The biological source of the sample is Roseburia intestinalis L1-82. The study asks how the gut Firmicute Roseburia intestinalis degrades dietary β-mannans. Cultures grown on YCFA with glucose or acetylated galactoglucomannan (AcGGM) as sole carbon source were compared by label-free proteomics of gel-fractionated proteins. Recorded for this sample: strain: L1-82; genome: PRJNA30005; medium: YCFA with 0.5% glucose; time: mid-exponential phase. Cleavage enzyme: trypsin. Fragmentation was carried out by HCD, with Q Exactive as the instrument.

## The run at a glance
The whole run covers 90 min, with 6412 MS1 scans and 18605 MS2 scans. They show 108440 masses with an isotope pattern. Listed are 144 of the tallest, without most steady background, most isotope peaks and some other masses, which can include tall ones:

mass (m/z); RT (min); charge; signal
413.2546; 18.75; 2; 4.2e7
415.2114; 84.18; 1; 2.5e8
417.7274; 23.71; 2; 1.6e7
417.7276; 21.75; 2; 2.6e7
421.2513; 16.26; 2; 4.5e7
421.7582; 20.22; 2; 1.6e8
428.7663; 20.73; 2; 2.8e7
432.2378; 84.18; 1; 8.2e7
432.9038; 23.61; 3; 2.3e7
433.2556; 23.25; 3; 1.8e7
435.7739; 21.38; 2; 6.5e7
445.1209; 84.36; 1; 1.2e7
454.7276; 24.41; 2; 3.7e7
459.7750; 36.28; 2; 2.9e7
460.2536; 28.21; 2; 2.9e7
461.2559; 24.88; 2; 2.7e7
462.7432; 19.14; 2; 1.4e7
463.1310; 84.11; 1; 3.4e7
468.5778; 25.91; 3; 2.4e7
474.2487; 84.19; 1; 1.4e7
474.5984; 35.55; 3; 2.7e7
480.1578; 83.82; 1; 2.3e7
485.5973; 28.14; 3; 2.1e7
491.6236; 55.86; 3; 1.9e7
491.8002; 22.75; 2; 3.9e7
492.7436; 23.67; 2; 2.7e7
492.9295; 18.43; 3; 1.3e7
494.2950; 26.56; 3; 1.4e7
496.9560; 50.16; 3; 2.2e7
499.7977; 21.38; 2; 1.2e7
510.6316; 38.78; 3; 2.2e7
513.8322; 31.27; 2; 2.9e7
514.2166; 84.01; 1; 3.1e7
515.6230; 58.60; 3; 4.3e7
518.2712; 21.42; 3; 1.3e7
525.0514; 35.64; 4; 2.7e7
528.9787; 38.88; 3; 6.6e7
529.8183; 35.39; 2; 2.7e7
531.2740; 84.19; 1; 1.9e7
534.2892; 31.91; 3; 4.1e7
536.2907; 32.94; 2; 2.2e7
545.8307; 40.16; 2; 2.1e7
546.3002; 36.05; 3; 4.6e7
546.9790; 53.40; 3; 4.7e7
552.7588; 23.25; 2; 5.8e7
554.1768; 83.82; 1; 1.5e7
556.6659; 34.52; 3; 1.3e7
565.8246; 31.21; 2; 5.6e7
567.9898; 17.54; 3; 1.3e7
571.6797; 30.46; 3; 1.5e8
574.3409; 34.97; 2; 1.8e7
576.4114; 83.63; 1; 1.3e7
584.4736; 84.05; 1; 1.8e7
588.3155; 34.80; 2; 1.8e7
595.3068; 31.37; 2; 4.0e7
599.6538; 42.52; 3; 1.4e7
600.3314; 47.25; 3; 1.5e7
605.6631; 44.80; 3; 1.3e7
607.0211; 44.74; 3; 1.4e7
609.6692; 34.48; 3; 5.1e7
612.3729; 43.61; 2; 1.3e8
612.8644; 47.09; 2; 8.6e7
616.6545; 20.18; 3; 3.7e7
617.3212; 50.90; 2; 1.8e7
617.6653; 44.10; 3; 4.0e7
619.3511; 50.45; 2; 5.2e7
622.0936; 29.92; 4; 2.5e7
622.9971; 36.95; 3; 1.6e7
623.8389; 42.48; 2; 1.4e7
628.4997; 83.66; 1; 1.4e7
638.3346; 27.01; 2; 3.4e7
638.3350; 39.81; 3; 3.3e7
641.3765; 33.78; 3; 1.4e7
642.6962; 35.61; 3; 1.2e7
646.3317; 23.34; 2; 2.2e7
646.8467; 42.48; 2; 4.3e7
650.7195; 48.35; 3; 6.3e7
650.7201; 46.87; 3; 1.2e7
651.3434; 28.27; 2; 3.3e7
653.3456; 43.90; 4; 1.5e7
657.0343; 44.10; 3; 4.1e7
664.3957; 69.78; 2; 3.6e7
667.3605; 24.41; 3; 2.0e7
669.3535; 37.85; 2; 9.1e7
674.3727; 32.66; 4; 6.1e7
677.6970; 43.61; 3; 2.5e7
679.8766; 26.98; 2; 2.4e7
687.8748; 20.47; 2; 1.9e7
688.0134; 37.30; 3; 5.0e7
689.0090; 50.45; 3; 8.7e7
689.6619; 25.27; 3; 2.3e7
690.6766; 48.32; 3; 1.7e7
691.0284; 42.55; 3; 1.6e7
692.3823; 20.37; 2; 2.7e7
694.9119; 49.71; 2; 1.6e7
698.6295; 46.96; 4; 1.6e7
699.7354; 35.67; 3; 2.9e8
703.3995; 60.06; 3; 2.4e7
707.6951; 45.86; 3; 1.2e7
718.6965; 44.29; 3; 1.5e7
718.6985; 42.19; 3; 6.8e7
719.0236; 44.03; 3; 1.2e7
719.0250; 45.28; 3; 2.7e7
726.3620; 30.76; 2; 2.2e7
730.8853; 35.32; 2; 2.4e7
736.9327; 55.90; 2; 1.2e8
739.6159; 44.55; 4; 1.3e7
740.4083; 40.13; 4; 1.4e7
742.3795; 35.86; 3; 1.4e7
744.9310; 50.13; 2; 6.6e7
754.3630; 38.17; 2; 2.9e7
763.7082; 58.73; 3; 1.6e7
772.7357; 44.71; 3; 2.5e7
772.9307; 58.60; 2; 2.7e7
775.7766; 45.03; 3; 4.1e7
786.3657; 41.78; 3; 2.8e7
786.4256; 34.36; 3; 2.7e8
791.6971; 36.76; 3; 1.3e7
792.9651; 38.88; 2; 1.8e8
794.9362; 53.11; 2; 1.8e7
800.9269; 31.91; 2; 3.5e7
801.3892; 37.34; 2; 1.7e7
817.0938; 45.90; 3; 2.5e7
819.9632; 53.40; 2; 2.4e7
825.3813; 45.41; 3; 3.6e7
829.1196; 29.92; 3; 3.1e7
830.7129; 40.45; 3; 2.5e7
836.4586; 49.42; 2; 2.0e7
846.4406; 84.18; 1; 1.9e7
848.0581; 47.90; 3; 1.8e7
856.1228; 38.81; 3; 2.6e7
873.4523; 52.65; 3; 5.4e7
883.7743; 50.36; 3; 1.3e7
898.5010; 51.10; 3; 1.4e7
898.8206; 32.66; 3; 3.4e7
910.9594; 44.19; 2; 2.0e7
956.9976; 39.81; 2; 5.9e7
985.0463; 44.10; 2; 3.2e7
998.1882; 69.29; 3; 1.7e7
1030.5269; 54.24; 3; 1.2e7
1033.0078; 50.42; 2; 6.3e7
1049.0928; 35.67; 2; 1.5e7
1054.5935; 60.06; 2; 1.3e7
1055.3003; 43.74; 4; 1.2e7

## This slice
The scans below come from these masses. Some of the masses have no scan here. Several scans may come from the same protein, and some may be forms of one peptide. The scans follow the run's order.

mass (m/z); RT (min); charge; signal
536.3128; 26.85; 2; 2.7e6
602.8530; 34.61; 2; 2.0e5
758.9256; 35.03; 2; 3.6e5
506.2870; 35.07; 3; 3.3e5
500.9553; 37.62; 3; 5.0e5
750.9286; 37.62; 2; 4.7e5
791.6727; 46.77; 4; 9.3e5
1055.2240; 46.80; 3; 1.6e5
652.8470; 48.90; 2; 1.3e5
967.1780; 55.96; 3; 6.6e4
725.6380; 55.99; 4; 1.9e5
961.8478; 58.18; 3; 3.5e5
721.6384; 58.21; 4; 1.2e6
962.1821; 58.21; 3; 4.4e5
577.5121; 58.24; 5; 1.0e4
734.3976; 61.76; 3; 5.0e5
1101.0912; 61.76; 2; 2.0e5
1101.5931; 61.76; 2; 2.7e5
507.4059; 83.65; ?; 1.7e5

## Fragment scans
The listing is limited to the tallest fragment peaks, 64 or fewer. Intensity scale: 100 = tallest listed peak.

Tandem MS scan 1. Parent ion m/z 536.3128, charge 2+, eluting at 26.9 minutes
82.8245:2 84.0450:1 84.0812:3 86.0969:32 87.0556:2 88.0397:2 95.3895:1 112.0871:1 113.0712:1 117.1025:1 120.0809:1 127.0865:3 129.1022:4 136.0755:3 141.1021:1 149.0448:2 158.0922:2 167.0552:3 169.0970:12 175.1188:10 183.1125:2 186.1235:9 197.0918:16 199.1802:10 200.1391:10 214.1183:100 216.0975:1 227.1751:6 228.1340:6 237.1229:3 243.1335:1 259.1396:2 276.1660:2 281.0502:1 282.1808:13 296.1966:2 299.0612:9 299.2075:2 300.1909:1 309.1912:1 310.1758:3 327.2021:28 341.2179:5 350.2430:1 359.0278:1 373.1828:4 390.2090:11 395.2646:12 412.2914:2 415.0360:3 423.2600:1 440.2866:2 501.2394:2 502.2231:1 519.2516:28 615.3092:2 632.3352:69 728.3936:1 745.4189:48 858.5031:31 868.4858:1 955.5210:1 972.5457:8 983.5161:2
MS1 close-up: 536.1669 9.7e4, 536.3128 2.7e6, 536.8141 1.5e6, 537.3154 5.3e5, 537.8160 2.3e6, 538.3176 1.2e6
Ranked matches:
  VNLLIENTR - secure
Peaks accounted for: 84.0450: immonium E-H2O, 86.0969: immonium L/I, 87.0556: immonium N, 112.0871: immonium R-NH3, 158.0922: y1-NH3, 175.1188: y1, 186.1235: a2, 197.0918: b2-NH3, 199.1802: int LL-CO, 200.1391: int NL-CO, 214.1183: b2, 216.0975: int NT, 227.1751: int LL, 228.1340: int NL, 243.1335: int IE, 259.1396: y2-NH3, 276.1660: y2, 299.2075: a3, 309.1912: b3-H2O, 310.1758: b3-NH3, 327.2021: b3, 341.2179: int NLL, 373.1828: y3-NH3, 390.2090: y3, 412.2914: a4, 423.2600: b4-NH3, 440.2866: b4, 501.2394: y4-H2O, 502.2231: y4-NH3, 519.2516: y4, 615.3092: y5-NH3, 632.3352: y5, 728.3936: y6-NH3, 745.4189: y6, 858.5031: y7, 955.5210: y8-NH3, 972.5457: y8

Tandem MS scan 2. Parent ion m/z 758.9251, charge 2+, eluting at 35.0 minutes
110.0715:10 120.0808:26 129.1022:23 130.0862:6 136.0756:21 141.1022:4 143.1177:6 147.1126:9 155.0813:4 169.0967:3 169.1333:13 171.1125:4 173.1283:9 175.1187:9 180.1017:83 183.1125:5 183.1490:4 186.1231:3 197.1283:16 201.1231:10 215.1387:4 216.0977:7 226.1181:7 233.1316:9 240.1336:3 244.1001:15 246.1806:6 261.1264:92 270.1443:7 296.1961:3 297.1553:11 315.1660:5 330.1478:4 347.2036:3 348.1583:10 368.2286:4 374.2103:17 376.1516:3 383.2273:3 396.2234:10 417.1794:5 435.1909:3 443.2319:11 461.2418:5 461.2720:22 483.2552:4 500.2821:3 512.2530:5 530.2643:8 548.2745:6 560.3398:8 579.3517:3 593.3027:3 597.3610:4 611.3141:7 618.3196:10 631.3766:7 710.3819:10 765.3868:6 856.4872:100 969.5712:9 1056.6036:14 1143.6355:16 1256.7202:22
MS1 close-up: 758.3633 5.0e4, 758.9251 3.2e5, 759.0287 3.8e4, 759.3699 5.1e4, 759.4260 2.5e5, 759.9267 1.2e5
Ranked matches:
  IM(ox)LSSLPGAAVSQVK - secure
Peaks accounted for: 129.1022: y1-H2O, 130.0862: y1-NH3, 143.1177: int AV-CO, 147.1126: y1, 155.0813: int PG, 171.1125: int AV, 173.1283: int LS-CO, 183.1125: int LS-H2O, 197.1283: b2-CH4SO, 201.1231: int LS, 216.0977: int SQ, 226.1181: int PGA, 233.1316: a2, 246.1806: y2, 261.1264: b2, 297.1553: int PGAA, 315.1660: int VSQ, 330.1478: int M(ox)LS-H2O, 348.1583: int M(ox)LS, 374.2103: b3, 396.2234: int PGAAV, 435.1909: int M(ox)LSS, 443.2319: b4-H2O, 461.2418: b4, 461.2720: y4, 483.2552: int PGAAVS, 530.2643: b5-H2O, 548.2745: b5, 560.3398: y5, 597.3610: b6-CH4SO, 631.3766: y6, 856.4872: y9, 969.5712: y10, 1056.6036: y11, 1143.6355: y12, 1256.7202: y13

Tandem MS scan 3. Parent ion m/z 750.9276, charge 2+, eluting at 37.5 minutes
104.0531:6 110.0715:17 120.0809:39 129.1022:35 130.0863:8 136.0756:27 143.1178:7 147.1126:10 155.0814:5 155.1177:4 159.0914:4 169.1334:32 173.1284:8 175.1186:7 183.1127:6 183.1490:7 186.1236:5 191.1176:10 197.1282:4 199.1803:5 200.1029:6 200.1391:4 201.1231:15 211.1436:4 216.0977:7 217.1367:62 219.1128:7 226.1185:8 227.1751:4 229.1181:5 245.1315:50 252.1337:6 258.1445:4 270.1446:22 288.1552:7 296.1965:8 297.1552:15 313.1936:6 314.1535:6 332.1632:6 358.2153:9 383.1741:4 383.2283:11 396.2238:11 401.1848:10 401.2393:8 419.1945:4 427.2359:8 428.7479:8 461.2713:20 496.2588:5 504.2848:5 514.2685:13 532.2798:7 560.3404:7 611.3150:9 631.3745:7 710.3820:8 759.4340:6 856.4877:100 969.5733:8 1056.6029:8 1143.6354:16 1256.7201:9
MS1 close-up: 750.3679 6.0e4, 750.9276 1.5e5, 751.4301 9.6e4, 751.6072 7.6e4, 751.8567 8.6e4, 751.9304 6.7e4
Against scan 2, this peptide measures about 16.00 Da lighter. Shared peaks include scan 2's y4, y5, y6, y9, y10, y11, y12 and y13. Shifted by that mass: scan 2's b2 to 245.1315, b3 to 358.2153, b5 to 532.2798.
Ranked matches:
  IMLSSLPGAAVSQVK - secure
Peaks accounted for: 104.0531: immonium M, 129.1022: y1-H2O, 130.0863: y1-NH3, 147.1126: y1, 155.0814: int PG, 173.1284: int LS-CO, 183.1127: int LS-H2O, 183.1490: int LP-CO, 200.1029: int GAA, 201.1231: int LS, 211.1436: int LP, 216.0977: int SQ, 217.1367: a2, 226.1185: int PGA, 245.1315: b2, 258.1445: int AVS, 270.1446: int LSS-H2O, 288.1552: int LSS, 297.1552: int PGAA, 314.1535: int MLS-H2O, 332.1632: int MLS, 358.2153: b3, 396.2238: int PGAAV, 401.2393: int LSSL, 419.1945: int MLSS, 427.2359: b4-H2O, 428.7479: y9^2, 461.2713: y4, 504.2848: a5, 514.2685: b5-H2O, 532.2798: b5, 560.3404: y5, 631.3745: y6, 759.4340: y8, 856.4877: y9, 969.5733: y10, 1056.6029: y11, 1143.6354: y12, 1256.7201: y13

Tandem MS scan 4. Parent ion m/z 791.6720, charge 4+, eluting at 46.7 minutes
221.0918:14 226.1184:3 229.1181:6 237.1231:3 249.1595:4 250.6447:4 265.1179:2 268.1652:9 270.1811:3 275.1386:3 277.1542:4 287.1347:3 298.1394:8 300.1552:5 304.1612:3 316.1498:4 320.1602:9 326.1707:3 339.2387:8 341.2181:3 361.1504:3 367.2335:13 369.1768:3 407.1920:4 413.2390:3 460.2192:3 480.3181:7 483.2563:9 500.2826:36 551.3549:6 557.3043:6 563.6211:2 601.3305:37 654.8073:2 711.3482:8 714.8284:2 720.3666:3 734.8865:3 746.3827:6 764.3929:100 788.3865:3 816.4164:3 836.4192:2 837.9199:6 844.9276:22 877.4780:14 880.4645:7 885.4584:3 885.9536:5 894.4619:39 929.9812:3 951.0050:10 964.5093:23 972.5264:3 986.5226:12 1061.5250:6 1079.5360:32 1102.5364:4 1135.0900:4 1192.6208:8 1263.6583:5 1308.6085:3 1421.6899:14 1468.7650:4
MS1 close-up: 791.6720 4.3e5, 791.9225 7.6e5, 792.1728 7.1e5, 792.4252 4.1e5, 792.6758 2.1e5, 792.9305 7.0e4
Ranked matches:
  GYVSADKNKTEDIPIGVIAIDSIYTPVER - secure
Peaks accounted for: 221.0918: b2, 229.1181: int DI, 237.1231: int YT-CO, 249.1595: int IY-CO, 250.6447: y4^2, 265.1179: int YT, 268.1652: int PIG, 270.1811: int IGV, 277.1542: int IY, 287.1347: y2-NH3, 298.1394: int IDS-H2O, 300.1552: int AID, 304.1612: y2, 316.1498: int IDS, 320.1602: b3, 326.1707: int DIP, 341.2181: int GVIA, 367.2335: int PIGV, 407.1920: b4, 413.2390: int IAID, 460.2192: b5-H2O, 480.3181: int PIGVI, 483.2563: y4-NH3, 500.2826: y4, 551.3549: int PIGVIA, 563.6211: b16^3, 601.3305: y5, 654.8073: b12^2, 711.3482: b13^2, 746.3827: y6-H2O, 764.3929: y6, 816.4164: b15^2, 836.4192: b16-NH3^2, 844.9276: b16^2, 877.4780: y7, 885.4584: b17-H2O^2, 885.9536: b17-NH3^2, 894.4619: b17^2, 951.0050: b18^2, 964.5093: y8, 986.5226: b19^2, 1061.5250: y9-H2O, 1079.5360: y9, 1135.0900: b22-H2O^2, 1192.6208: y10, 1263.6583: y11, 1308.6085: b12, 1421.6899: b13

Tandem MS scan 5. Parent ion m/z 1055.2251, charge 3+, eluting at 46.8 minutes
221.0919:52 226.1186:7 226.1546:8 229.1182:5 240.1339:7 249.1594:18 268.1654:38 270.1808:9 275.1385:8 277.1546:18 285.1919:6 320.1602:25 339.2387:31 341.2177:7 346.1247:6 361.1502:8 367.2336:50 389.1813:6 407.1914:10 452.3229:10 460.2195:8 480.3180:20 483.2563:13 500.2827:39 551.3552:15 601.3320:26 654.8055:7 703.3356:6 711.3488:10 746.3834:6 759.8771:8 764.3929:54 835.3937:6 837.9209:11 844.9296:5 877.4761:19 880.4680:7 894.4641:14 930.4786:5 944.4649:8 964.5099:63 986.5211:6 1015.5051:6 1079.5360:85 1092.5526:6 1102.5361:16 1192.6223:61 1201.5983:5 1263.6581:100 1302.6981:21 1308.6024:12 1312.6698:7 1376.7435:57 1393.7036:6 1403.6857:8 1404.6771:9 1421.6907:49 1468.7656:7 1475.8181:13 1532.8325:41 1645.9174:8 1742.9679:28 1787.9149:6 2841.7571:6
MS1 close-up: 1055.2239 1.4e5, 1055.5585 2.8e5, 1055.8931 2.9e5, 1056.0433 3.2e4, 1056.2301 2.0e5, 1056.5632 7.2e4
The same neutral mass as scan 4, at another charge and at about the same time. Recurring here: scan 4's y4, y5, y6, y7, y8, y9, y10 and y11.
Ranked matches:
  GYVSADKNKTEDIPIGVIAIDSIYTPVER - secure
Peaks accounted for: 221.0919: b2, 229.1182: int DI, 249.1594: int IY-CO, 268.1654: int PIG, 270.1808: int IGV, 277.1546: int IY, 320.1602: b3, 341.2177: int GVIA, 346.1247: int TED, 367.2336: int PIGV, 389.1813: b4-H2O, 407.1914: b4, 460.2195: b5-H2O, 480.3180: int PIGVI, 483.2563: y4-NH3, 500.2827: y4, 551.3552: int PIGVIA, 601.3320: y5, 654.8055: b12^2, 703.3356: b7-H2O, 711.3488: b13^2, 746.3834: y6-H2O, 759.8771: b14^2, 764.3929: y6, 835.3937: b8, 844.9296: b16^2, 877.4761: y7, 894.4641: b17^2, 964.5099: y8, 986.5211: b19^2, 1079.5360: y9, 1192.6223: y10, 1263.6581: y11, 1308.6024: b12, 1376.7435: y12, 1393.7036: a13, 1403.6857: b13-H2O, 1404.6771: b13-H2O M+1, 1421.6907: b13, 1475.8181: y13, 1532.8325: y14, 1645.9174: y15, 1742.9679: y16, 1787.9149: b17

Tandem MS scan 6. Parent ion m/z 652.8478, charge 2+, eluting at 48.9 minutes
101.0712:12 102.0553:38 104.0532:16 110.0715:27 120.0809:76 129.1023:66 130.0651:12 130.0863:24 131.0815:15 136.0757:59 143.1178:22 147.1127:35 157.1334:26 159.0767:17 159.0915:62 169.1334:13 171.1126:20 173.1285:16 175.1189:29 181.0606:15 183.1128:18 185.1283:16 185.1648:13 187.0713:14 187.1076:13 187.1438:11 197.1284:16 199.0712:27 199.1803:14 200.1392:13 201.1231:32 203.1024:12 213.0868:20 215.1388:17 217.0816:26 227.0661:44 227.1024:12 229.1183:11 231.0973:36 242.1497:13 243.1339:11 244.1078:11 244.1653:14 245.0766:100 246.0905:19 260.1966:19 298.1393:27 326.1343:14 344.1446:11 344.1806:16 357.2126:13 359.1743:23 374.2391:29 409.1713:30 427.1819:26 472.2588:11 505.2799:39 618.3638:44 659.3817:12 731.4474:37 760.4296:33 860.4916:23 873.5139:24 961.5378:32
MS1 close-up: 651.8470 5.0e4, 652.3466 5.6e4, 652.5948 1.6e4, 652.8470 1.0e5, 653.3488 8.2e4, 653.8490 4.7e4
Ranked matches:
  EDVTEIIMNIK - secure
Peaks accounted for: 102.0553: a1, 104.0532: immonium M, 129.1023: y1-H2O, 130.0863: y1-NH3, 147.1127: y1, 217.0816: a2, 227.0661: b2-H2O, 245.0766: b2, 260.1966: y2, 326.1343: b3-H2O, 344.1446: b3, 344.1806: int TEI, 357.2126: y3-NH3, 359.1743: int IMN, 374.2391: y3, 427.1819: b4-H2O, 472.2588: int IIMN, 505.2799: y4, 618.3638: y5, 731.4474: y6, 860.4916: y7, 961.5378: y8

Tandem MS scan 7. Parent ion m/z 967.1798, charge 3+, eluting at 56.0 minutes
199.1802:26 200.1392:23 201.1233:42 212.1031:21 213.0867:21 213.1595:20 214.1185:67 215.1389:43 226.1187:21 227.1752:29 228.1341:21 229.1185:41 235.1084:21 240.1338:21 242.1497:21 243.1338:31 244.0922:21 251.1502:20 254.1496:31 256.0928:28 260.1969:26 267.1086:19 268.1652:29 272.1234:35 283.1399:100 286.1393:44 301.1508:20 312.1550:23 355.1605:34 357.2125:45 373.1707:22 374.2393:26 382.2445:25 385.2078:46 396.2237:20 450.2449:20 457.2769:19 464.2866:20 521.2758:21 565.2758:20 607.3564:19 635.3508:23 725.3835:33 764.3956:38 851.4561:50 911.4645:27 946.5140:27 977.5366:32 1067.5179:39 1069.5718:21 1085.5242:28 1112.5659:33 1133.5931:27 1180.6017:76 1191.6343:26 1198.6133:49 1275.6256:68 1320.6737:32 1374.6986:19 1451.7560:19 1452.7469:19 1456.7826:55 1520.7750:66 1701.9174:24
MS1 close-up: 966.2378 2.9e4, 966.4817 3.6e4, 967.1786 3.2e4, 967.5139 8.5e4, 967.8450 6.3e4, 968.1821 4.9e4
Ranked matches:
  IDGVLHEFSSIPGVKEDVTEIIM(ox)NIK - secure
Peaks accounted for: 201.1233: a2, 229.1185: b2, 254.1496: int PGV, 260.1969: y2, 268.1652: int IPG, 272.1234: int DGV, 286.1393: b3, 355.1605: int KED-H2O, 357.2125: y3-NH3, 373.1707: int KED, 374.2393: y3, 382.2445: int PGVK, 385.2078: b4, 457.2769: y4-CH4SO, 521.2758: y4, 607.3564: a6, 635.3508: b6, 764.3956: b7, 851.4561: y15^2, 911.4645: b8, 977.5366: y8, 1067.5179: b10-H2O, 1085.5242: b10, 1133.5931: b21^2, 1180.6017: b11-H2O, 1191.6343: y10, 1198.6133: b11, 1320.6737: y11, 1451.7560: b14, 1452.7469: b14 M+1, 1701.9174: y15

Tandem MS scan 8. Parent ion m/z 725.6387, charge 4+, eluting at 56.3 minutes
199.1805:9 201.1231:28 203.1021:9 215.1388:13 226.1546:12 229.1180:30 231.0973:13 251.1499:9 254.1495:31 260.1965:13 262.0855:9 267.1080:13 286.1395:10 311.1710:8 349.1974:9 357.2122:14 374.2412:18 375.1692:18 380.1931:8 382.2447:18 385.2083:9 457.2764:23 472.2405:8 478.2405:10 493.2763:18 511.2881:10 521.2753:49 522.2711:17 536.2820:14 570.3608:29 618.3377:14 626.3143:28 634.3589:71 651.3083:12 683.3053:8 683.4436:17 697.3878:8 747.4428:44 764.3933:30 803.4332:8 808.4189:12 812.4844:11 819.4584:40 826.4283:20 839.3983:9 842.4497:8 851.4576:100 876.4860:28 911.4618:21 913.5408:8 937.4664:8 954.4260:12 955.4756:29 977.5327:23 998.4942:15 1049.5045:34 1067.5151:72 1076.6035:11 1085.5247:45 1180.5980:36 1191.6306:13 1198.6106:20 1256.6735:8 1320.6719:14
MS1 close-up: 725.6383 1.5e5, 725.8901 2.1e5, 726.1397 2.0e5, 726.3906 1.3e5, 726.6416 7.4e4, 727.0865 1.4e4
Same neutral mass as scan 7, in a different charge state and at about the same time. The peaks in common include scan 7's b11, y2, y3, y4, y8, y10, y11 and y15^2.
Ranked matches:
  IDGVLHEFSSIPGVKEDVTEIIM(ox)NIK - secure
Peaks accounted for: 201.1231: a2, 203.1021: int TE-CO, 229.1180: b2, 231.0973: int TE, 251.1499: int LH, 254.1495: int PGV, 260.1965: y2, 262.0855: int M(ox)N, 267.1080: int HE, 286.1395: b3, 357.2122: y3-NH3, 374.2412: y3, 375.1692: int IM(ox)N, 380.1931: int LHE, 382.2447: int PGVK, 385.2083: b4, 457.2764: y4-CH4SO, 472.2405: int VKED, 511.2881: int PGVKE, 521.2753: y4, 570.3608: y5-CH4SO, 626.3143: int PGVKED, 634.3589: y5, 683.4436: y6-CH4SO, 747.4428: y6, 764.3933: b7, 812.4844: y7-CH4SO, 819.4584: y15-CH4SO^2, 842.4497: y15-H2O^2, 851.4576: y15^2, 876.4860: y7, 911.4618: b8, 913.5408: y8-CH4SO, 977.5327: y8, 998.4942: b9, 1067.5151: b10-H2O, 1076.6035: y9, 1085.5247: b10, 1180.5980: b11-H2O, 1191.6306: y10, 1198.6106: b11, 1256.6735: y11-CH4SO, 1320.6719: y11

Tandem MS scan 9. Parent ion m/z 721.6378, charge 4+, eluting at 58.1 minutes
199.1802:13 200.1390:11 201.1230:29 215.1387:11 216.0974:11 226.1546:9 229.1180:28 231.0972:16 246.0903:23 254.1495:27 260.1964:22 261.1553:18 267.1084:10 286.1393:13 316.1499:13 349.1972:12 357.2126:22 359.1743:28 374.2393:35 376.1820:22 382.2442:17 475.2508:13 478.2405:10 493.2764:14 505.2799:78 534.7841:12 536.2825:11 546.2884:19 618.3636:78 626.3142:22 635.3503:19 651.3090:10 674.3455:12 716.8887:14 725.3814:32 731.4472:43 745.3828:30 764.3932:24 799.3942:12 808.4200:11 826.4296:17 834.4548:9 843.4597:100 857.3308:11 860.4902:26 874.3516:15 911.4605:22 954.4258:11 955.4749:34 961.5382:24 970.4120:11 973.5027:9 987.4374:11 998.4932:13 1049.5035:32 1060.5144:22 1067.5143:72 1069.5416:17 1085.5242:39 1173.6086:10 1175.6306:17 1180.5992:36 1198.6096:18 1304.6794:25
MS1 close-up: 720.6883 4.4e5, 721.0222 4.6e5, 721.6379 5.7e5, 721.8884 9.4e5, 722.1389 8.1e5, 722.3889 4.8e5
Compared with scan 7, the neutral mass is about 16.00 Da lighter. The peaks in common include that scan's b3, b6, b7, b8, b10, b11, y2 and y3. Shifted by that mass, divided by the ion's charge: that scan's y4 to 505.2799, y8 to 961.5382, y10 to 1175.6306, y11 to 1304.6794, y15^2 to 843.4597.
Ranked matches:
  IDGVLHEFSSIPGVKEDVTEIIMNIK - secure
Peaks accounted for: 201.1230: a2, 229.1180: b2, 231.0972: int TE, 246.0903: int MN, 254.1495: int PGV, 260.1964: y2, 267.1084: int HE, 286.1393: b3, 316.1499: int DVT, 357.2126: y3-NH3, 359.1743: int IMN, 374.2393: y3, 382.2442: int PGVK, 505.2799: y4, 618.3636: y5, 626.3142: int PGVKED, 635.3503: b6, 716.8887: y12^2, 731.4472: y6, 764.3932: b7, 834.4548: y15-H2O^2, 843.4597: y15^2, 860.4902: y7, 911.4605: b8, 961.5382: y8, 998.4932: b9, 1067.5143: b10-H2O, 1085.5242: b10, 1175.6306: y10, 1180.5992: b11-H2O, 1198.6096: b11, 1304.6794: y11

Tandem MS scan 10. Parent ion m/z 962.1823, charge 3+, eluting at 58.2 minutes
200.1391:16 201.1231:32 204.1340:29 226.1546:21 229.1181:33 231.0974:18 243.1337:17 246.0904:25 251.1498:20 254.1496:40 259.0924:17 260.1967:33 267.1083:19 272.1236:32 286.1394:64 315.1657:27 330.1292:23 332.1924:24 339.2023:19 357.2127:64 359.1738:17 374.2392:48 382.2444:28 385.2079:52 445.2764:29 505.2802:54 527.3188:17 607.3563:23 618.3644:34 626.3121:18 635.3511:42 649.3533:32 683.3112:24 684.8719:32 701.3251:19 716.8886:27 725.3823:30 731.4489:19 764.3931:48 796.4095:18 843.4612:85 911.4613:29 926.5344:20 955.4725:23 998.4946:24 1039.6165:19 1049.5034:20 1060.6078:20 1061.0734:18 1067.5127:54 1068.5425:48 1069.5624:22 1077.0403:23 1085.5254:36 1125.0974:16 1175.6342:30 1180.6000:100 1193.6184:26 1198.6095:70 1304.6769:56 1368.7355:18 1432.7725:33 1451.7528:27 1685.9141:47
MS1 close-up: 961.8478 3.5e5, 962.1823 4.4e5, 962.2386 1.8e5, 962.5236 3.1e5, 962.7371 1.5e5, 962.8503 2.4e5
Ranked matches:
  IDGVLHEFSSIPGVKEDVTEIIMNIK via the M+1 peak - secure
Peaks accounted for: 201.1231: a2, 229.1181: b2, 231.0974: int TE, 243.1337: int EI, 246.0904: int MN, 251.1498: int LH, 254.1496: int PGV, 260.1967: y2, 267.1083: int HE, 272.1236: int DGV, 286.1394: b3, 357.2127: y3-NH3, 359.1738: int IMN, 374.2392: y3, 382.2444: int PGVK, 385.2079: b4, 505.2802: y4, 607.3563: a6, 618.3644: y5, 626.3121: int PGVKED, 635.3511: b6, 716.8886: y12^2, 731.4489: y6, 764.3931: b7, 843.4612: y15^2, 911.4613: b8, 998.4946: b9, 1060.6078: y9, 1067.5127: b10-H2O, 1077.0403: b20^2, 1085.5254: b10, 1125.0974: y20^2, 1175.6342: y10, 1180.6000: b11-H2O, 1193.6184: y21^2, 1198.6095: b11, 1304.6769: y11, 1432.7725: y12, 1451.7528: b14, 1685.9141: y15

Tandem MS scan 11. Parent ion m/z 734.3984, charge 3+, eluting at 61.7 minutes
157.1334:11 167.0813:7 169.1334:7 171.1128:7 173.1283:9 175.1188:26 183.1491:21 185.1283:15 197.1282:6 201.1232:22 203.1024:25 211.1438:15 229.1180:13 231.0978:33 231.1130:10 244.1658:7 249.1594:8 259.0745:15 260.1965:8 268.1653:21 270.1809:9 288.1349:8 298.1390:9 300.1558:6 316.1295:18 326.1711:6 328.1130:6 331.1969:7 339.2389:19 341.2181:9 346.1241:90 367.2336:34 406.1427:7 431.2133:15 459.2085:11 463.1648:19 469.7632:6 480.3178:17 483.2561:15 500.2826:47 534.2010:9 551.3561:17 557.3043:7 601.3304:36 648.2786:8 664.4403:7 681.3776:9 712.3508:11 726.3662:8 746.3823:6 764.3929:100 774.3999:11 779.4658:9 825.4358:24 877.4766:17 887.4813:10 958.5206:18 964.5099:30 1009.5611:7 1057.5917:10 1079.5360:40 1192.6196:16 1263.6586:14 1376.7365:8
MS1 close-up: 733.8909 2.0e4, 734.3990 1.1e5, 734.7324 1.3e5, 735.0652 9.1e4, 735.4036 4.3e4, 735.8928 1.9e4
Relative to scan 5, the neutral mass is about 962.48 Da lighter. The peaks in common include that scan's y5, y6, y7, y8, y9, y10, y11 and y12. Shifted by that mass: that scan's b12 to 346.1241 (b3 here), b13 to 459.2085 (b4 here), b17 to 825.4358 (b8 here).
Ranked matches:
  TEDIPIGVIAIDSIYTPVER - secure
Peaks accounted for: 157.1334: int IA-CO, 169.1334: int PV-CO, 171.1128: int IG, 173.1283: int SI-CO, 175.1188: y1, 183.1491: int IP-CO, 185.1283: int IA, 197.1282: int PV, 201.1232: int SI, 203.1024: a2, 211.1438: int IP, 229.1180: int DI, 231.0978: b2, 268.1653: int PIG, 270.1809: int IGV, 300.1558: int AID, 326.1711: int DIP, 328.1130: b3-H2O, 341.2181: int GVIA, 346.1241: b3, 367.2336: int PIGV, 431.2133: a4, 459.2085: b4, 480.3178: int PIGVI, 483.2561: y4-NH3, 500.2826: y4, 551.3561: int PIGVIA, 601.3304: y5, 726.3662: b7, 746.3823: y6-H2O, 764.3929: y6, 825.4358: b8, 877.4766: y7, 964.5099: y8, 1009.5611: b10, 1079.5360: y9, 1192.6196: y10, 1263.6586: y11, 1376.7365: y12

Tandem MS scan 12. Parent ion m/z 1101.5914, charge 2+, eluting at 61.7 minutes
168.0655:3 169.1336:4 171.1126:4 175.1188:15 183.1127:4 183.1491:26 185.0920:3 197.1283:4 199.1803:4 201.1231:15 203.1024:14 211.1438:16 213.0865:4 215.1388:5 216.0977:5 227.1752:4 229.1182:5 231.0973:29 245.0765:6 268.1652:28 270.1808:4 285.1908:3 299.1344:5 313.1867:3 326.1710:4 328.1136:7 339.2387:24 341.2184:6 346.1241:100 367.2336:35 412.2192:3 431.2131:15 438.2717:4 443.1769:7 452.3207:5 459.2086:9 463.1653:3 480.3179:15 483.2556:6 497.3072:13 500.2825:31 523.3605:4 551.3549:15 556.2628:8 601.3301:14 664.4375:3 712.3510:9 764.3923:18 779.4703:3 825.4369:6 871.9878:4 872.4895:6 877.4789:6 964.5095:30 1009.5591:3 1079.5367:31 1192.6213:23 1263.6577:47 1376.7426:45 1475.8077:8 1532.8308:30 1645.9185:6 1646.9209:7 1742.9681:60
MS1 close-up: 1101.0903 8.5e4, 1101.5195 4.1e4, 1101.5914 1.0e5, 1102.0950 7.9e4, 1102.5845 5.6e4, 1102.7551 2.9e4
Ranked matches:
  TEDIPIGVIAIDSIYTPVER via the M+1 peak - secure
Peaks accounted for: 169.1336: int PV-CO, 171.1126: int IG, 175.1188: y1, 183.1127: int SI-H2O, 183.1491: int IP-CO, 197.1283: int PV, 201.1231: int SI, 203.1024: a2, 211.1438: int IP, 213.0865: b2-H2O, 229.1182: int DI, 231.0973: b2, 245.0765: int ED, 268.1652: int PIG, 270.1808: int IGV, 326.1710: int DIP, 328.1136: b3-H2O, 341.2184: int GVIA, 346.1241: b3, 367.2336: int PIGV, 431.2131: a4, 459.2086: b4, 480.3179: int PIGVI, 483.2556: y4-NH3, 500.2825: y4, 551.3549: int PIGVIA, 556.2628: b5, 601.3301: y5, 764.3923: y6, 825.4369: b8, 871.9878: y16^2, 872.4895: y16^2 M+1, 877.4789: y7, 964.5095: y8, 1009.5591: b10, 1079.5367: y9, 1192.6213: y10, 1263.6577: y11, 1376.7426: y12, 1475.8077: y13, 1532.8308: y14, 1645.9185: y15, 1646.9209: y15 M+1, 1742.9681: y16

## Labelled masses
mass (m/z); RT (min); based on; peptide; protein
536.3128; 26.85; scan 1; VNLLIENTR; rpoA
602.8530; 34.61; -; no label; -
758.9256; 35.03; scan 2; IM(ox)LSSLPGAAVSQVK; rpoA
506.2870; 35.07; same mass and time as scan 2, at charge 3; IM(ox)LSSLPGAAVSQVK; rpoA
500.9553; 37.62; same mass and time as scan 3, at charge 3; IMLSSLPGAAVSQVK; rpoA
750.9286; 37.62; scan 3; IMLSSLPGAAVSQVK; rpoA
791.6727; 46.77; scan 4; GYVSADKNKTEDIPIGVIAIDSIYTPVER; rpoA
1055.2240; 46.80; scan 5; GYVSADKNKTEDIPIGVIAIDSIYTPVER; rpoA
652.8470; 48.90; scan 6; EDVTEIIMNIK; rpoA
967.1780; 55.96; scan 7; IDGVLHEFSSIPGVKEDVTEIIM(ox)NIK; rpoA
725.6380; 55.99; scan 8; IDGVLHEFSSIPGVKEDVTEIIM(ox)NIK; rpoA
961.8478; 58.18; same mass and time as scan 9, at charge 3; IDGVLHEFSSIPGVKEDVTEIIMNIK; rpoA
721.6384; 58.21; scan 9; IDGVLHEFSSIPGVKEDVTEIIMNIK; rpoA
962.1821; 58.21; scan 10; IDGVLHEFSSIPGVKEDVTEIIMNIK via the M+1 peak; rpoA
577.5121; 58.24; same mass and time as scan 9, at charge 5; IDGVLHEFSSIPGVKEDVTEIIMNIK; rpoA
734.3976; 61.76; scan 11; TEDIPIGVIAIDSIYTPVER; rpoA
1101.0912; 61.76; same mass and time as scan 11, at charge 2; TEDIPIGVIAIDSIYTPVER; rpoA
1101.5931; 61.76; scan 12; TEDIPIGVIAIDSIYTPVER via the M+1 peak; rpoA
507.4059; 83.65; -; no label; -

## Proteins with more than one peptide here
- Scans 1, 2, 3, 4, 5, 6, 7, 8, 9, 10, 11 and 12: 6 peptides of DNA-directed RNA polymerase subunit alpha (rpoA, C7GCX5). These scans cover residues 43-83 and 151-188 of its 319 residues.